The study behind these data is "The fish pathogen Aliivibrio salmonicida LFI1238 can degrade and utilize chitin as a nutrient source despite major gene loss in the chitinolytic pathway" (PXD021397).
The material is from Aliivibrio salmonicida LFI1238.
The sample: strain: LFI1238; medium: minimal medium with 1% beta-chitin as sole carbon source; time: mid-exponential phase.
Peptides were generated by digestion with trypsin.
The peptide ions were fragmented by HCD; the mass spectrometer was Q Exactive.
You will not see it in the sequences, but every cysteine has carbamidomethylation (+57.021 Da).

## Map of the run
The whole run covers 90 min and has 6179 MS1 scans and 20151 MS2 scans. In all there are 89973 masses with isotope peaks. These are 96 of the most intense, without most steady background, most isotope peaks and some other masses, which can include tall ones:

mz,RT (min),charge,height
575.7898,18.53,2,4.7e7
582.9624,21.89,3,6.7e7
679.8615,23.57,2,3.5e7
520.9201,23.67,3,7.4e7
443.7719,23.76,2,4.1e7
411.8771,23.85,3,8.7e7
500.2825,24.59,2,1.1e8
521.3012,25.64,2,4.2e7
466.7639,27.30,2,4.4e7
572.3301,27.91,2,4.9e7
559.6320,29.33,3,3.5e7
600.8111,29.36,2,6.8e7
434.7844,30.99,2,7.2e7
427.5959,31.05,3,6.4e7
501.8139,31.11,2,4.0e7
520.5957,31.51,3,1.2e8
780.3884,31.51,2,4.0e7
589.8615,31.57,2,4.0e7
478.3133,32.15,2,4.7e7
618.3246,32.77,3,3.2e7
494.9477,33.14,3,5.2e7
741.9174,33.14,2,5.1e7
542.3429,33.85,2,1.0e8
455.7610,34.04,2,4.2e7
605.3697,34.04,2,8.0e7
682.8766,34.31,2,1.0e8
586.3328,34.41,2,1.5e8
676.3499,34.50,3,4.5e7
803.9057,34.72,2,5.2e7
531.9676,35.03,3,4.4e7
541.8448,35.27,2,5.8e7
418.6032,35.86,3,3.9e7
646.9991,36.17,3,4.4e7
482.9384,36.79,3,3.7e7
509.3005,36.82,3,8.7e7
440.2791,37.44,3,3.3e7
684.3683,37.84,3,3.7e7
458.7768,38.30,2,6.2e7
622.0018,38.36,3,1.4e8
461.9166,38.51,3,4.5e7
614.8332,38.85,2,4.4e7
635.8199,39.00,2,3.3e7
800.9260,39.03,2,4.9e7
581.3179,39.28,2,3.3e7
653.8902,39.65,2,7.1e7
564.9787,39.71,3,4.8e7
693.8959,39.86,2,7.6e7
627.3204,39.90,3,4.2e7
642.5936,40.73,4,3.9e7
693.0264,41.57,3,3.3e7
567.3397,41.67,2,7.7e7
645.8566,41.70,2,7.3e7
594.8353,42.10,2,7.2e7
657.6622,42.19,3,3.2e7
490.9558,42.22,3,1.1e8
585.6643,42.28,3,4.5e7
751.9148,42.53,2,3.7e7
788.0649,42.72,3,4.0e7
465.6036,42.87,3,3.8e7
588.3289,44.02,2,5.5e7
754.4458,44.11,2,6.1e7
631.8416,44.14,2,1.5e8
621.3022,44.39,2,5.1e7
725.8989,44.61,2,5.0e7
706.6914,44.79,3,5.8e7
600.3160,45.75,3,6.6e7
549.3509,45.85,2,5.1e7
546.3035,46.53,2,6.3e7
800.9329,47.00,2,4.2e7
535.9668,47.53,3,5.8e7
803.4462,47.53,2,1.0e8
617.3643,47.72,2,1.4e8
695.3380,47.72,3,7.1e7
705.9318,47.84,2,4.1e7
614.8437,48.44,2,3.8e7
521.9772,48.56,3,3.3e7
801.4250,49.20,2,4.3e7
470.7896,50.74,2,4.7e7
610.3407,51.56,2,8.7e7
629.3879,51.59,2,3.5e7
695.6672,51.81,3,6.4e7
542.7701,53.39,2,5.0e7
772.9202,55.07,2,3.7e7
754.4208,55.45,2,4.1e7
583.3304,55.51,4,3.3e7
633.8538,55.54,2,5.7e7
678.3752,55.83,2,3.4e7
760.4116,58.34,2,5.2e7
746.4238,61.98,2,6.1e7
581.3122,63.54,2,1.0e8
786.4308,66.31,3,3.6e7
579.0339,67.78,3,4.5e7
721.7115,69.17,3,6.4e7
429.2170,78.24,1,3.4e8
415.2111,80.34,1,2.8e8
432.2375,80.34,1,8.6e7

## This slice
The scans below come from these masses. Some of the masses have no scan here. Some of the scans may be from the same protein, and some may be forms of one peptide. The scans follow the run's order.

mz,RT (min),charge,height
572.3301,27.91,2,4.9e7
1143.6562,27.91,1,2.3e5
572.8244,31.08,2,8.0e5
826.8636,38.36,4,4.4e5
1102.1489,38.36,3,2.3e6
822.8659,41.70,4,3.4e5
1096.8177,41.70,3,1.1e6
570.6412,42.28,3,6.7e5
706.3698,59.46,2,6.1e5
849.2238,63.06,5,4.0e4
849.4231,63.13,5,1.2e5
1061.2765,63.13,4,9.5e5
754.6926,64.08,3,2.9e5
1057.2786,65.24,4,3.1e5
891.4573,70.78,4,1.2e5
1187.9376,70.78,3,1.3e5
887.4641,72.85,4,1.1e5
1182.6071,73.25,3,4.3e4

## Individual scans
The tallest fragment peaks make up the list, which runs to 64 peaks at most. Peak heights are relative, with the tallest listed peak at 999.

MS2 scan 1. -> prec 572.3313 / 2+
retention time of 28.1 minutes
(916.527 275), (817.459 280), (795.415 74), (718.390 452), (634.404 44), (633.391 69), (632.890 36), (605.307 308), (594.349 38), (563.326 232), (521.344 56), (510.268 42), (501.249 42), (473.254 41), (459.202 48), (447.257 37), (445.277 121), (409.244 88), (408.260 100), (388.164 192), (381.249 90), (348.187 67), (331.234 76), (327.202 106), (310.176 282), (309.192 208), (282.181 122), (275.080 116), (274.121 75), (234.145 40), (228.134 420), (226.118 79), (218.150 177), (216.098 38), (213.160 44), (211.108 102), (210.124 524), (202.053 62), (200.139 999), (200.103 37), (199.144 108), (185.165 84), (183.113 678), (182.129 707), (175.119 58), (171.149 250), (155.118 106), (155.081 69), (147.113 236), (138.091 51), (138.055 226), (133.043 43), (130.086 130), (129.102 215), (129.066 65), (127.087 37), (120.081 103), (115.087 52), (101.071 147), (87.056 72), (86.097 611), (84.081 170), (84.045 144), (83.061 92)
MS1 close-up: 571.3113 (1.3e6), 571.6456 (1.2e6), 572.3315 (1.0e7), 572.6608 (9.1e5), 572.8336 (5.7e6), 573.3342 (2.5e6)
Top hit: QVVVLCNLAK [0.99]
Protein: tRNA-binding protein (VSAL_II1003, B6ESR2)
Peak identities:
84.045 → immonium Q-17
84.081 → immonium K-17
86.097 → immonium L/I
87.056 → immonium N
101.071 → a1
129.102 → y1-18
130.086 → y1-17
133.043 → immonium C(cam)
147.113 → y1
171.149 → internal-VV-28
185.165 → internal-VL-28
199.144 → internal-VV
200.139 → a2
210.124 → b2-18
211.108 → b2-17
213.160 → internal-VL
218.150 → y2
228.134 → b2
274.121 → internal-LC
275.080 → internal-CN
309.192 → b3-18
310.176 → b3-17
327.202 → b3
331.234 → y3
388.164 → internal-LCN
408.260 → b4-18
409.244 → b4-17
445.277 → y4
459.202 → internal-CNLA
501.249 → internal-LCNL
521.344 → b5-18
563.326 → prec-18^2
605.307 → y5
718.390 → y6
795.415 → b7-18
817.459 → y7
916.527 → y8

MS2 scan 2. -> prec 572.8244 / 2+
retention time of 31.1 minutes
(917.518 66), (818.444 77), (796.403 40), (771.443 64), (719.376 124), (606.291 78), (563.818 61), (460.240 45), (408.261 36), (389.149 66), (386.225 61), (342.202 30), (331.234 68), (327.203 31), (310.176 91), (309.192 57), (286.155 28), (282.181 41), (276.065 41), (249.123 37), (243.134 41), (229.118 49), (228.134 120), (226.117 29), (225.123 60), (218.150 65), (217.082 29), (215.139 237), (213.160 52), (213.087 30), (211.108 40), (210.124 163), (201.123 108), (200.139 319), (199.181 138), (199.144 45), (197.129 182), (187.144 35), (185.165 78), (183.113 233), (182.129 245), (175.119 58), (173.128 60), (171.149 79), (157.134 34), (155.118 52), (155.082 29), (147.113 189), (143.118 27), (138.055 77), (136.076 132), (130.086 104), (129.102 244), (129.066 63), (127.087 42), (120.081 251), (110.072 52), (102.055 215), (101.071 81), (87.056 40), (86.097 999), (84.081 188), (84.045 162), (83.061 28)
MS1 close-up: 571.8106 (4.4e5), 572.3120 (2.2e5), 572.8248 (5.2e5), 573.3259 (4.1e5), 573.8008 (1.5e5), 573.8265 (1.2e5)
Against scan 1, the neutral mass is about 0.99 Da heavier. Recurring here: scan 1's b2, b3, y1, y2 and y3. Moved by the same mass: scan 1's y5 to 606.291, y6 to 719.376, y7 to 818.444, y8 to 917.518.
Top hit: QVVVLCN[+0.9840]LAK [0.99]
Protein: tRNA-binding protein (VSAL_II1003, B6ESR2)
Peak identities:
84.045 → immonium Q-17
84.081 → immonium K-17
86.097 → immonium L/I
101.071 → a1
129.102 → y1-18
130.086 → y1-17
147.113 → y1
171.149 → internal-VV-28
185.165 → internal-VL-28
199.144 → internal-VV
200.139 → a2
201.123 → y2-17
210.124 → b2-18
211.108 → b2-17
213.160 → internal-VL
218.150 → y2
228.134 → b2
229.118 → internal-N[+0.9840]L
276.065 → internal-CN[+0.9840]
309.192 → b3-18
310.176 → b3-17
327.203 → b3
331.234 → y3
389.149 → internal-LCN[+0.9840]
408.261 → b4-18
563.818 → prec-18^2
606.291 → y5
719.376 → y6
796.403 → b7-18
818.444 → y7
917.518 → y8

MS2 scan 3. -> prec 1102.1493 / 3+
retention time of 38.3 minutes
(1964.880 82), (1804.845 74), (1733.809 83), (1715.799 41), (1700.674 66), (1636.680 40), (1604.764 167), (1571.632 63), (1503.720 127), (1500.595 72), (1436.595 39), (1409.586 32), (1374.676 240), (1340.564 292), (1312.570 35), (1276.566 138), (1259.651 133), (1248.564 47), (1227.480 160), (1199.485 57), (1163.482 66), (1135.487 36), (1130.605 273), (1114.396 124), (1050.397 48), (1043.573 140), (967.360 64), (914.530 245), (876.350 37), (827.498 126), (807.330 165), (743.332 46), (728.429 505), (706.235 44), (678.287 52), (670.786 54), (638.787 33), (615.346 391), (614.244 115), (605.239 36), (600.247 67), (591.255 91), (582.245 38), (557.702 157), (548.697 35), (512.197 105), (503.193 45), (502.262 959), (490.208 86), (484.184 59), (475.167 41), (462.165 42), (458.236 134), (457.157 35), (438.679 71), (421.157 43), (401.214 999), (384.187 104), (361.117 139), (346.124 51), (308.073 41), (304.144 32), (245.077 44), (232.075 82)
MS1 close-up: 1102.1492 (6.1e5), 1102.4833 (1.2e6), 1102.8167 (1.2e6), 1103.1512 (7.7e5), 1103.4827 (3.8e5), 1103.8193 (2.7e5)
Top hit: M[+15.9949]RGETSECM[+15.9949]LLCAETEDESESVLLTPER [0.99]
Protein: tRNA-binding protein (VSAL_II1003, B6ESR2)
Peak identities:
232.075 → internal-CA
245.077 → internal-ED
304.144 → b2
308.073 → internal-CM[+15.9949]
346.124 → internal-TED
361.117 → internal-CAE
384.187 → y3-17
401.214 → y3
421.157 → internal-CM[+15.9949]L
462.165 → internal-CAET
475.167 → internal-ETED
484.184 → b8^2
490.208 → b4
502.262 → y4
548.697 → b9-18^2
557.702 → b9^2
591.255 → b5
605.239 → b10-18^2
614.244 → b10^2
615.346 → y5
670.786 → b11^2
678.287 → b6
728.429 → y6
743.332 → b7-64
807.330 → b7
827.498 → y7
914.530 → y8
967.360 → b8
1043.573 → y9
1050.397 → b9-64
1114.396 → b9
1130.605 → y10
1163.482 → b10-64
1199.485 → a10
1227.480 → b10
1259.651 → y11
1276.566 → b11-64
1312.570 → a11
1340.564 → b11
1374.676 → y12
1436.595 → b12-64
1500.595 → b12
1503.720 → y13
1571.632 → b13
1604.764 → y14
1636.680 → b14-64
1700.674 → b14
1715.799 → y15-18
1733.809 → y15
1804.845 → y16
1964.880 → y17

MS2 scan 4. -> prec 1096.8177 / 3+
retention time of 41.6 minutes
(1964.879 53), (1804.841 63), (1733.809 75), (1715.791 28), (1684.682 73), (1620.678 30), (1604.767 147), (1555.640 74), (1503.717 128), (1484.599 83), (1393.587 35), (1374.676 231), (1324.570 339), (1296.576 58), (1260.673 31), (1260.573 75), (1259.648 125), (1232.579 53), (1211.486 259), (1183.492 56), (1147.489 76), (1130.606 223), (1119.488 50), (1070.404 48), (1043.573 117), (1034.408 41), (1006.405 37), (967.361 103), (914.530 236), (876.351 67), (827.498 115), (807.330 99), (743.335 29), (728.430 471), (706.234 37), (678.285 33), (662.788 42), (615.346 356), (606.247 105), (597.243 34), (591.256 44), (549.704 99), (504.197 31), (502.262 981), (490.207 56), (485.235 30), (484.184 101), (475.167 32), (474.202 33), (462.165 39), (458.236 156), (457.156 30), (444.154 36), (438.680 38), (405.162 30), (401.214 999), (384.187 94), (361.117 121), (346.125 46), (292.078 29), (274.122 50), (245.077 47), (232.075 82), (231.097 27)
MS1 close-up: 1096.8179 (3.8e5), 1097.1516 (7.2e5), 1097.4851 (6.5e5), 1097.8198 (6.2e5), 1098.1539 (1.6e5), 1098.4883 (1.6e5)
Relative to scan 3, this peptide measures about 15.99 Da lighter. Shared peaks include scan 3's y10, y11, y12, y13, y14, y15, y16 and y17. Moved by the same mass, divided by the ion's charge: scan 3's b9^2 to 549.704, b10 to 1211.486, b10^2 to 606.247, b11 to 1324.570, b11^2 to 662.788.
Top hit: M[+15.9949]RGETSECMLLCAETEDESESVLLTPER [0.99]
Protein: tRNA-binding protein (VSAL_II1003, B6ESR2)
Peak identities:
231.097 → internal-ET
232.075 → internal-CA
245.077 → internal-ED
274.122 → internal-LC
292.078 → internal-CM
346.125 → internal-TED
361.117 → internal-CAE
384.187 → y3-17
401.214 → y3
405.162 → internal-CML
462.165 → internal-CAET
474.202 → internal-LCAE
475.167 → internal-ETED
484.184 → b8^2
485.235 → y4-17
490.207 → b4
502.262 → y4
549.704 → b9^2
591.256 → b5
597.243 → b10-18^2
606.247 → b10^2
615.346 → y5
662.788 → b11^2
678.285 → b6
728.430 → y6
743.335 → b7-64
807.330 → b7
827.498 → y7
914.530 → y8
967.361 → b8
1006.405 → b17-18^2
1034.408 → b9-64
1043.573 → y9
1130.606 → y10
1147.489 → b10-64
1183.492 → a10
1211.486 → b10
1259.648 → y11
1260.573 → b11-64
1296.576 → a11
1324.570 → b11
1374.676 → y12
1484.599 → b12
1503.717 → y13
1555.640 → b13
1604.767 → y14
1620.678 → b14-64
1684.682 → b14
1715.791 → y15-18
1733.809 → y15
1804.841 → y16
1964.879 → y17

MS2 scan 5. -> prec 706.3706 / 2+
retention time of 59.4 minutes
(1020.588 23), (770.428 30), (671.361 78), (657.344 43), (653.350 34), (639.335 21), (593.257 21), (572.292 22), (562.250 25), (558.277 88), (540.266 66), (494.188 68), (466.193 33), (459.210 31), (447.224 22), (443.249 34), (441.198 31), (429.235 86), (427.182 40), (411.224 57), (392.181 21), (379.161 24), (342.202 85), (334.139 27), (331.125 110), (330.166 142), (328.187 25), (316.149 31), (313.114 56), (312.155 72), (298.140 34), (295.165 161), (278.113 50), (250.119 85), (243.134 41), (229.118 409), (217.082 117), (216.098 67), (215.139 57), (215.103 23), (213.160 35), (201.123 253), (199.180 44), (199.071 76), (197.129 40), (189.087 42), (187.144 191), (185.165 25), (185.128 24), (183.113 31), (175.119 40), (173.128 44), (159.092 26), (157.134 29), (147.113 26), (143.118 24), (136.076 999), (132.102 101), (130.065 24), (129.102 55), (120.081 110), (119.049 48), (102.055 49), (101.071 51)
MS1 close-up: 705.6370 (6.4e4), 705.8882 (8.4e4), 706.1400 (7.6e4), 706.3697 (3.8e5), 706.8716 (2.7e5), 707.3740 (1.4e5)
Top hit: ITDVKRHDNADK [0.75]
Protein: tRNA-binding protein (VSAL_II1003, B6ESR2), if the peptide is right
Peak identities:
129.102 → y1-18
147.113 → y1
187.144 → a2
197.129 → b2-18
215.139 → b2
312.155 → b3-18
316.149 → y3-17
330.166 → b3
411.224 → b4-18
429.235 → b4
447.224 → y4
562.250 → y5

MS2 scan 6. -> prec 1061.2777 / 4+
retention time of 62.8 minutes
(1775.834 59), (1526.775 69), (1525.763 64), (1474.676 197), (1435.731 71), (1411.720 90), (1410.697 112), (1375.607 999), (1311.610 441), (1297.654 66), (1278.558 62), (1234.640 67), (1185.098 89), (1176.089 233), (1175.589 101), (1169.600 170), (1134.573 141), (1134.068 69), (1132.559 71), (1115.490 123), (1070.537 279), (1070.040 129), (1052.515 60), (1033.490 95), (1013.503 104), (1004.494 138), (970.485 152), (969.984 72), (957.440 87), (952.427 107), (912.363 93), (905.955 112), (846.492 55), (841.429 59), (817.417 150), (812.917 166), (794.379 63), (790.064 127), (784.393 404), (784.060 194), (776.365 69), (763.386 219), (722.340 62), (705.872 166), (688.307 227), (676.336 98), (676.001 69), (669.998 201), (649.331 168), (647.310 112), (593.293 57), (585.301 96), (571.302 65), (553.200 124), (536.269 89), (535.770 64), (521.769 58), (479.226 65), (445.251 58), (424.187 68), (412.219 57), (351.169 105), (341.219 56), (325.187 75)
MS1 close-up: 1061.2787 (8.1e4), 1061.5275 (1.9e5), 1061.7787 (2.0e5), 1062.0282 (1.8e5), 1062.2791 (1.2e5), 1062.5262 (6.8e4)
Top hit: HDNADKLYIVQIDVGEQSLQTVTSLVPYYTEEELM[+15.9949]GK [0.99]
Protein: tRNA-binding protein (VSAL_II1003, B6ESR2)
Peak identities:
341.219 → internal-IVQ
351.169 → y3
424.187 → internal-PYY
479.226 → b8^2
535.770 → b9^2
553.200 → b5
585.301 → b10^2
593.293 → y5
649.331 → b11^2
676.001 → b18^3
676.336 → b18^3 iso1
688.307 → y11^2
705.872 → b12^2
722.340 → y6
763.386 → b13^2
776.365 → b7-18
790.064 → b21^3
794.379 → b7
812.917 → b14^2
841.429 → b15^2
905.955 → b16^2
952.427 → y8
957.440 → b8
969.984 → b17^2
970.485 → b17^2 iso1
1004.494 → b18-18^2
1013.503 → b18^2
1052.515 → y18^2
1070.040 → b19^2
1070.537 → b9
1115.490 → y9
1134.068 → b20^2
1134.573 → b20^2 iso1
1169.600 → b10
1175.589 → b21-18^2
1176.089 → b21-17^2
1278.558 → y10
1297.654 → b11
1311.610 → y11-64
1375.607 → y11
1474.676 → y12
1525.763 → b13
1526.775 → b13 iso1
1775.834 → y15

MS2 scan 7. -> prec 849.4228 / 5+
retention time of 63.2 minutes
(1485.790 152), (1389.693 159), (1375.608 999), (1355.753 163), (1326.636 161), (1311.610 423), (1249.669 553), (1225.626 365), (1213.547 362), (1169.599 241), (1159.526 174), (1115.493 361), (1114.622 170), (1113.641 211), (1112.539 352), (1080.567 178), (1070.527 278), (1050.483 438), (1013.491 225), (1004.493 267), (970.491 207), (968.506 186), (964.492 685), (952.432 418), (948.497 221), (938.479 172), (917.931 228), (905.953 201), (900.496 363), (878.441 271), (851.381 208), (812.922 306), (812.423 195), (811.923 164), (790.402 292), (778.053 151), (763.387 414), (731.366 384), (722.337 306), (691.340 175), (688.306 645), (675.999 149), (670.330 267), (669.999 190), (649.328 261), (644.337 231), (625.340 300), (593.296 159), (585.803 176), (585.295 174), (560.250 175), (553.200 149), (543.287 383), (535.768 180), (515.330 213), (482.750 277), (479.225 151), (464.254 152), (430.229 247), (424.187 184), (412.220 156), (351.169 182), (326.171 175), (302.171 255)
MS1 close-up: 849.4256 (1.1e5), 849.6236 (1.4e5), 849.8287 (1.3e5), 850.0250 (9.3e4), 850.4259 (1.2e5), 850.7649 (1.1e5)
Top hit: HDNADKLYIVQIDVGEQSLQTVTSLVPYYTEEELM[+15.9949]GK as its M+1 isotope [0.85]
Protein: tRNA-binding protein (VSAL_II1003, B6ESR2)
Peak identities:
302.171 → internal-TVT
351.169 → y3
424.187 → internal-PYY
430.229 → internal-SLQT
464.254 → y4
479.225 → b8^2
535.768 → b9^2
553.200 → b5
585.295 → b10^2
593.296 → y5
649.328 → b11^2
675.999 → b18^3
688.306 → y11^2
722.337 → y6
763.387 → b13^2
812.922 → b14^2
851.381 → y7
905.953 → b16^2
952.432 → y8
1004.493 → b18-18^2
1013.491 → b18^2
1070.527 → b9
1115.493 → y9
1169.599 → b10
1311.610 → y11-64
1375.608 → y11

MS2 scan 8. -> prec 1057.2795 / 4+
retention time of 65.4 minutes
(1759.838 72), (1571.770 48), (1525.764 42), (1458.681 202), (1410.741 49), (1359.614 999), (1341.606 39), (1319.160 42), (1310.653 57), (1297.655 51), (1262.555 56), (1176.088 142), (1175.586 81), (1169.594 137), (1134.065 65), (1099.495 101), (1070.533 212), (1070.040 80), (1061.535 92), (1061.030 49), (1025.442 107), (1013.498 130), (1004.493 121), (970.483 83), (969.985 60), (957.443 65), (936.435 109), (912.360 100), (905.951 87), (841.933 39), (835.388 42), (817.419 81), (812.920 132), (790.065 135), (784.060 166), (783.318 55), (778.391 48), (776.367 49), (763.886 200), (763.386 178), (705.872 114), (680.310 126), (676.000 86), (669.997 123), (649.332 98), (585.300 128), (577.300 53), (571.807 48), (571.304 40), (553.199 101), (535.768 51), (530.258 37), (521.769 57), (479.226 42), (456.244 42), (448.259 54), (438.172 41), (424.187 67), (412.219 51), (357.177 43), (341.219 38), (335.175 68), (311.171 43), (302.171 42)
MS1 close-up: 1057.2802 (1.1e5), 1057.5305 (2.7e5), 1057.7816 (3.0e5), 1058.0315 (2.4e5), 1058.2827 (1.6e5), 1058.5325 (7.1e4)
Relative to scan 6, this peptide measures about 15.99 Da lighter. Shared peaks include that scan's b14^2, b16^2, b17^2, b18^2, b18^3, b19^2, b20^2 and b21^3. Moved by the same mass: that scan's y3 to 335.175, y5 to 577.300, y8 to 936.435, y9 to 1099.495, y10 to 1262.555.
Top hit: HDNADKLYIVQIDVGEQSLQTVTSLVPYYTEEELMGK [0.99]
Protein: tRNA-binding protein (VSAL_II1003, B6ESR2)
Peak identities:
302.171 → internal-TVT
335.175 → y3
341.219 → internal-IVQ
357.177 → internal-QID
424.187 → internal-PYY
438.172 → b4
448.259 → y4
456.244 → internal-VQID
479.226 → b8^2
535.768 → b9^2
553.199 → b5
577.300 → y5
585.300 → b10^2
649.332 → b11^2
676.000 → b18^3
680.310 → y11^2
705.872 → b12^2
763.386 → b13^2
763.886 → b13^2 iso1
776.367 → b7-18
783.318 → internal-PYYTEE
790.065 → b21^3
812.920 → b14^2
835.388 → y7
905.951 → b16^2
936.435 → y8
957.443 → b8
969.985 → b17^2
970.483 → b17^2 iso1
1004.493 → b18-18^2
1013.498 → b18^2
1061.030 → b19-18^2
1061.535 → b19-17^2
1070.040 → b19^2
1070.533 → b9
1099.495 → y9
1134.065 → b20^2
1169.594 → b10
1175.586 → b21-18^2
1176.088 → b21-17^2
1262.555 → y10
1297.655 → b11
1319.160 → b24-18^2
1341.606 → y11-18
1359.614 → y11
1410.741 → b12
1458.681 → y12
1525.764 → b13
1571.770 → y13
1759.838 → y15

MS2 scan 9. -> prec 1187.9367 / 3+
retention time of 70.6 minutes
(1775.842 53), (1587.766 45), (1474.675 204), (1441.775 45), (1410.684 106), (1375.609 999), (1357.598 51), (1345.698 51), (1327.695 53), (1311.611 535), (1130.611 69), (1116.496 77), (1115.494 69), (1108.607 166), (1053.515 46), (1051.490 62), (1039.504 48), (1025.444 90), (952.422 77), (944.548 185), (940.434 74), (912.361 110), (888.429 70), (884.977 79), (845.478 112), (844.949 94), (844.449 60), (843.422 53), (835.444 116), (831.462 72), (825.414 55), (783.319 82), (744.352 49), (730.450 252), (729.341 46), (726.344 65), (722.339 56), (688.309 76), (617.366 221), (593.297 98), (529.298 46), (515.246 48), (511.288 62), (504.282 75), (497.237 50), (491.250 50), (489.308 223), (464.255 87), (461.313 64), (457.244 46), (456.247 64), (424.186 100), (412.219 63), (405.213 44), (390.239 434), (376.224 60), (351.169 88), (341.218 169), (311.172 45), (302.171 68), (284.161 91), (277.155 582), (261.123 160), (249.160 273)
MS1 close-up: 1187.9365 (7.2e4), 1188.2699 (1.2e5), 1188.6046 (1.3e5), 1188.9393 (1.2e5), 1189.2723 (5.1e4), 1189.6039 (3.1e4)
Against scan 6, the neutral mass is about 680.29 Da lighter. Shared peaks include that scan's y5, y6, y8, y9, y11, y11^2, y12 and y15. Moved by the same mass: scan 6's b8 to 277.155 (b2 here), b9 to 390.239 (b3 here), b10 to 489.308 (b4 here), b11 to 617.366 (b5 here), b13 to 845.478 (b7 here).
Top hit: LYIVQIDVGEQSLQTVTSLVPYYTEEELM[+15.9949]GK [0.99]
Protein: tRNA-binding protein (VSAL_II1003, B6ESR2)
Peak identities:
249.160 → a2
261.123 → internal-PY
277.155 → b2
284.161 → internal-TVT-18
302.171 → internal-TVT
341.218 → internal-IVQ
351.169 → y3
376.224 → internal-YIV
390.239 → b3
424.186 → internal-PYY
456.247 → internal-VQID
457.244 → internal-QSLQ
461.313 → a4
464.255 → y4
489.308 → b4
504.282 → internal-YIVQ
529.298 → y5-64
593.297 → y5
617.366 → b5
688.309 → y11^2
722.339 → y6
730.450 → b6
783.319 → internal-PYYTEE
845.478 → b7
888.429 → y15^2
944.548 → b8
952.422 → y8
1051.490 → y9-64
1115.494 → y9
1116.496 → y9 iso1
1130.611 → b10
1311.611 → y11-64
1327.695 → b12-18
1345.698 → b12
1357.598 → y11-18
1375.609 → y11
1410.684 → y12-64
1474.675 → y12
1587.766 → y13
1775.842 → y15

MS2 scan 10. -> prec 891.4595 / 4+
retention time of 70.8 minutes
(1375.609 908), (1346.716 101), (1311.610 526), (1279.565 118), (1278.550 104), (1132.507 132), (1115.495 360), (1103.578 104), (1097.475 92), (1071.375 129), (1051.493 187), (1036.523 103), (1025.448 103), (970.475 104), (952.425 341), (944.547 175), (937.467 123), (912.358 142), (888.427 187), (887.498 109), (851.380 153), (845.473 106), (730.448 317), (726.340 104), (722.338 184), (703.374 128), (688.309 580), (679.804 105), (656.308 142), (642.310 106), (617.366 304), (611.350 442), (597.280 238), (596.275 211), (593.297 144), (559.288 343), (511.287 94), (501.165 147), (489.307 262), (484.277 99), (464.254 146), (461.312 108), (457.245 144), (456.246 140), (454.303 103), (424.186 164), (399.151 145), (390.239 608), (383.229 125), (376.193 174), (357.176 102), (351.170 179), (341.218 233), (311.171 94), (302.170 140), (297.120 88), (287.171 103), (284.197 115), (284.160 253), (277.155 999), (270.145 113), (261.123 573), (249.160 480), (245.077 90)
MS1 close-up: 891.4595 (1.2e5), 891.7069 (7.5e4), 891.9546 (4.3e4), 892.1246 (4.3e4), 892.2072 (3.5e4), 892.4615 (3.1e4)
Top hit: LYIVQIDVGEQSLQTVTSLVPYYTEEELM[+15.9949]GK as its M+1 isotope [0.95]
Protein: tRNA-binding protein (VSAL_II1003, B6ESR2)
Peak identities:
249.160 → a2
261.123 → internal-PY
277.155 → b2
284.160 → internal-TVT-18
287.171 → y3-64
302.170 → internal-TVT
341.218 → internal-IVQ
351.170 → y3
357.176 → internal-QID
390.239 → b3
424.186 → internal-PYY
454.303 → internal-IVQI
456.246 → internal-VQID
461.312 → a4
464.254 → y4
489.307 → b4
593.297 → y5
617.366 → b5
656.308 → y11-64^2
688.309 → y11^2
722.338 → y6
730.448 → b6
845.473 → b7
851.380 → y7
888.427 → y15^2
944.547 → b8
952.425 → y8
1051.493 → y9-64
1097.475 → y9-18
1115.495 → y9
1278.550 → y10
1311.610 → y11-64
1375.609 → y11

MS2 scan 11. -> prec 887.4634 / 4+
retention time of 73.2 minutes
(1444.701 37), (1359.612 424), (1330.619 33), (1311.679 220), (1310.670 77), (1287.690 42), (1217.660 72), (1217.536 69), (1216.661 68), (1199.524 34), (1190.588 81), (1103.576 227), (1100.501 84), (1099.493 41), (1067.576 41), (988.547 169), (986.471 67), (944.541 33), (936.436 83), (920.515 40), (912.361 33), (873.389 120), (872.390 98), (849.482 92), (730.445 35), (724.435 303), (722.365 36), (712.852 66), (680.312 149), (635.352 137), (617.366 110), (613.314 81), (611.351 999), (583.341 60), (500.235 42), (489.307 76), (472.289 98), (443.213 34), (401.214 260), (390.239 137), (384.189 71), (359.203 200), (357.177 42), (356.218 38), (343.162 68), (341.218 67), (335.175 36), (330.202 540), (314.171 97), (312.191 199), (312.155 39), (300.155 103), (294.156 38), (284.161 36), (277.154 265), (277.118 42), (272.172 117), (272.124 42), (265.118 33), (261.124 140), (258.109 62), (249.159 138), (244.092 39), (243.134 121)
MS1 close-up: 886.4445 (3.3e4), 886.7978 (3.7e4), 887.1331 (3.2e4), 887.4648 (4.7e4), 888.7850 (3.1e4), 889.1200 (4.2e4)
Top hit: LYIVQIDVGEQSLQTVTSLVPYYTEEELMGK as its M+1 isotope [0.85]
Protein: tRNA-binding protein (VSAL_II1003, B6ESR2)
Peak identities:
249.159 → a2
272.124 → internal-DVG
277.154 → b2
335.175 → y3
341.218 → internal-IVQ
357.177 → internal-QID
390.239 → b3
489.307 → b4
617.366 → b5
680.312 → y11^2
730.445 → b6
936.436 → y8
944.541 → b8
1099.493 → y9
1100.501 → y9 iso1
1359.612 → y11

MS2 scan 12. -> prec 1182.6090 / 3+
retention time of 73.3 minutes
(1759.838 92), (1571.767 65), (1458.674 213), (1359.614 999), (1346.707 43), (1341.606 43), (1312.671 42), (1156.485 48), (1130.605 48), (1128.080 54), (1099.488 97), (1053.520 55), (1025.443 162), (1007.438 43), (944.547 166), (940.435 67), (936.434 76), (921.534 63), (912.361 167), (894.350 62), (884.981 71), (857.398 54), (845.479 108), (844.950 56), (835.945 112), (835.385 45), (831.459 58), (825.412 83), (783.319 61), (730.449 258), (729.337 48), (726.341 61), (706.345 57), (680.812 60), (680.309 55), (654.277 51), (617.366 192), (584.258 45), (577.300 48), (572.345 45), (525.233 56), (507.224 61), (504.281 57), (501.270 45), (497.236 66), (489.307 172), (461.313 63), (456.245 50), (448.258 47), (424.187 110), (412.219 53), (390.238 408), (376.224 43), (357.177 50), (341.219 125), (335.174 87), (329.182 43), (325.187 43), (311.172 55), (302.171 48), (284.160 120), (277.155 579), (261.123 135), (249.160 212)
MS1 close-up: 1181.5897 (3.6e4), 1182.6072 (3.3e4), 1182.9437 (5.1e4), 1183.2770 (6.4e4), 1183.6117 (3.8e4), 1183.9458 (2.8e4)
Compared with scan 9, this peptide measures about 15.98 Da lighter. The peaks in common include that scan's b2, b3, b4, b5, b6, b7, b8 and b10. Shifted by that mass: that scan's y5 to 577.300, y6 to 706.345, y8 to 936.434, y9 to 1099.488, y11 to 1359.614.
Top hit: LYIVQIDVGEQSLQTVTSLVPYYTEEELMGK [0.99]
Protein: tRNA-binding protein (VSAL_II1003, B6ESR2)
Peak identities:
249.160 → a2
261.123 → internal-PY
277.155 → b2
284.160 → internal-TVT-18
302.171 → internal-TVT
311.172 → internal-QSL-18
329.182 → internal-QSL
335.174 → y3
341.219 → internal-IVQ
357.177 → internal-QID
376.224 → internal-YIV
390.238 → b3
424.187 → internal-PYY
448.258 → y4
456.245 → internal-VQID
461.313 → a4
489.307 → b4
504.281 → internal-YIVQ
525.233 → internal-PYYT
577.300 → y5
617.366 → b5
654.277 → internal-PYYTE
680.309 → y11^2
680.812 → y11^2 iso1
706.345 → y6
730.449 → b6
783.319 → internal-PYYTEE
835.385 → y7
845.479 → b7
936.434 → y8
944.547 → b8
1099.488 → y9
1130.605 → b10
1341.606 → y11-18
1359.614 → y11
1458.674 → y12
1571.767 → y13
1759.838 → y15

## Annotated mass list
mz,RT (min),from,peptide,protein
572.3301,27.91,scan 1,QVVVLCNLAK,tRNA-binding protein (B6ESR2)
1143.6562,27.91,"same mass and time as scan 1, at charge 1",QVVVLCNLAK,tRNA-binding protein (B6ESR2)
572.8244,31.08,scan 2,QVVVLCN[+0.9840]LAK,tRNA-binding protein (B6ESR2)
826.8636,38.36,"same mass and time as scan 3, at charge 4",M[+15.9949]RGETSECM[+15.9949]LLCAETEDESESVLLTPER,tRNA-binding protein (B6ESR2)
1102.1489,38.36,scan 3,M[+15.9949]RGETSECM[+15.9949]LLCAETEDESESVLLTPER,tRNA-binding protein (B6ESR2)
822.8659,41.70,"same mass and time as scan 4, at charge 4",M[+15.9949]RGETSECMLLCAETEDESESVLLTPER,tRNA-binding protein (B6ESR2)
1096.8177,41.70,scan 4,M[+15.9949]RGETSECMLLCAETEDESESVLLTPER,tRNA-binding protein (B6ESR2)
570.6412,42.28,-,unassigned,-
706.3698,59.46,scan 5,ITDVKRHDNADK (uncertain),"tRNA-binding protein (B6ESR2), if the peptide is right"
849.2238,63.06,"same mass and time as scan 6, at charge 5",HDNADKLYIVQIDVGEQSLQTVTSLVPYYTEEELM[+15.9949]GK,tRNA-binding protein (B6ESR2)
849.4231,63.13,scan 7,HDNADKLYIVQIDVGEQSLQTVTSLVPYYTEEELM[+15.9949]GK as its M+1 isotope,tRNA-binding protein (B6ESR2)
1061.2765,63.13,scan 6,HDNADKLYIVQIDVGEQSLQTVTSLVPYYTEEELM[+15.9949]GK,tRNA-binding protein (B6ESR2)
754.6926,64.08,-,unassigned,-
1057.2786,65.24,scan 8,HDNADKLYIVQIDVGEQSLQTVTSLVPYYTEEELMGK,tRNA-binding protein (B6ESR2)
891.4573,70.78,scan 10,LYIVQIDVGEQSLQTVTSLVPYYTEEELM[+15.9949]GK as its M+1 isotope,tRNA-binding protein (B6ESR2)
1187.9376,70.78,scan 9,LYIVQIDVGEQSLQTVTSLVPYYTEEELM[+15.9949]GK,tRNA-binding protein (B6ESR2)
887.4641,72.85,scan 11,LYIVQIDVGEQSLQTVTSLVPYYTEEELMGK as its M+1 isotope,tRNA-binding protein (B6ESR2)
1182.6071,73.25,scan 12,LYIVQIDVGEQSLQTVTSLVPYYTEEELMGK,tRNA-binding protein (B6ESR2)

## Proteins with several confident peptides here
- Scans 1, 2, 3, 4, 6, 7, 8, 9, 10, 11 and 12: 4 peptides of tRNA-binding protein (VSAL_II1003, B6ESR2). These scans cover residues 25-71 and 74-101 of its 110 residues. Scan 5 may belong here too.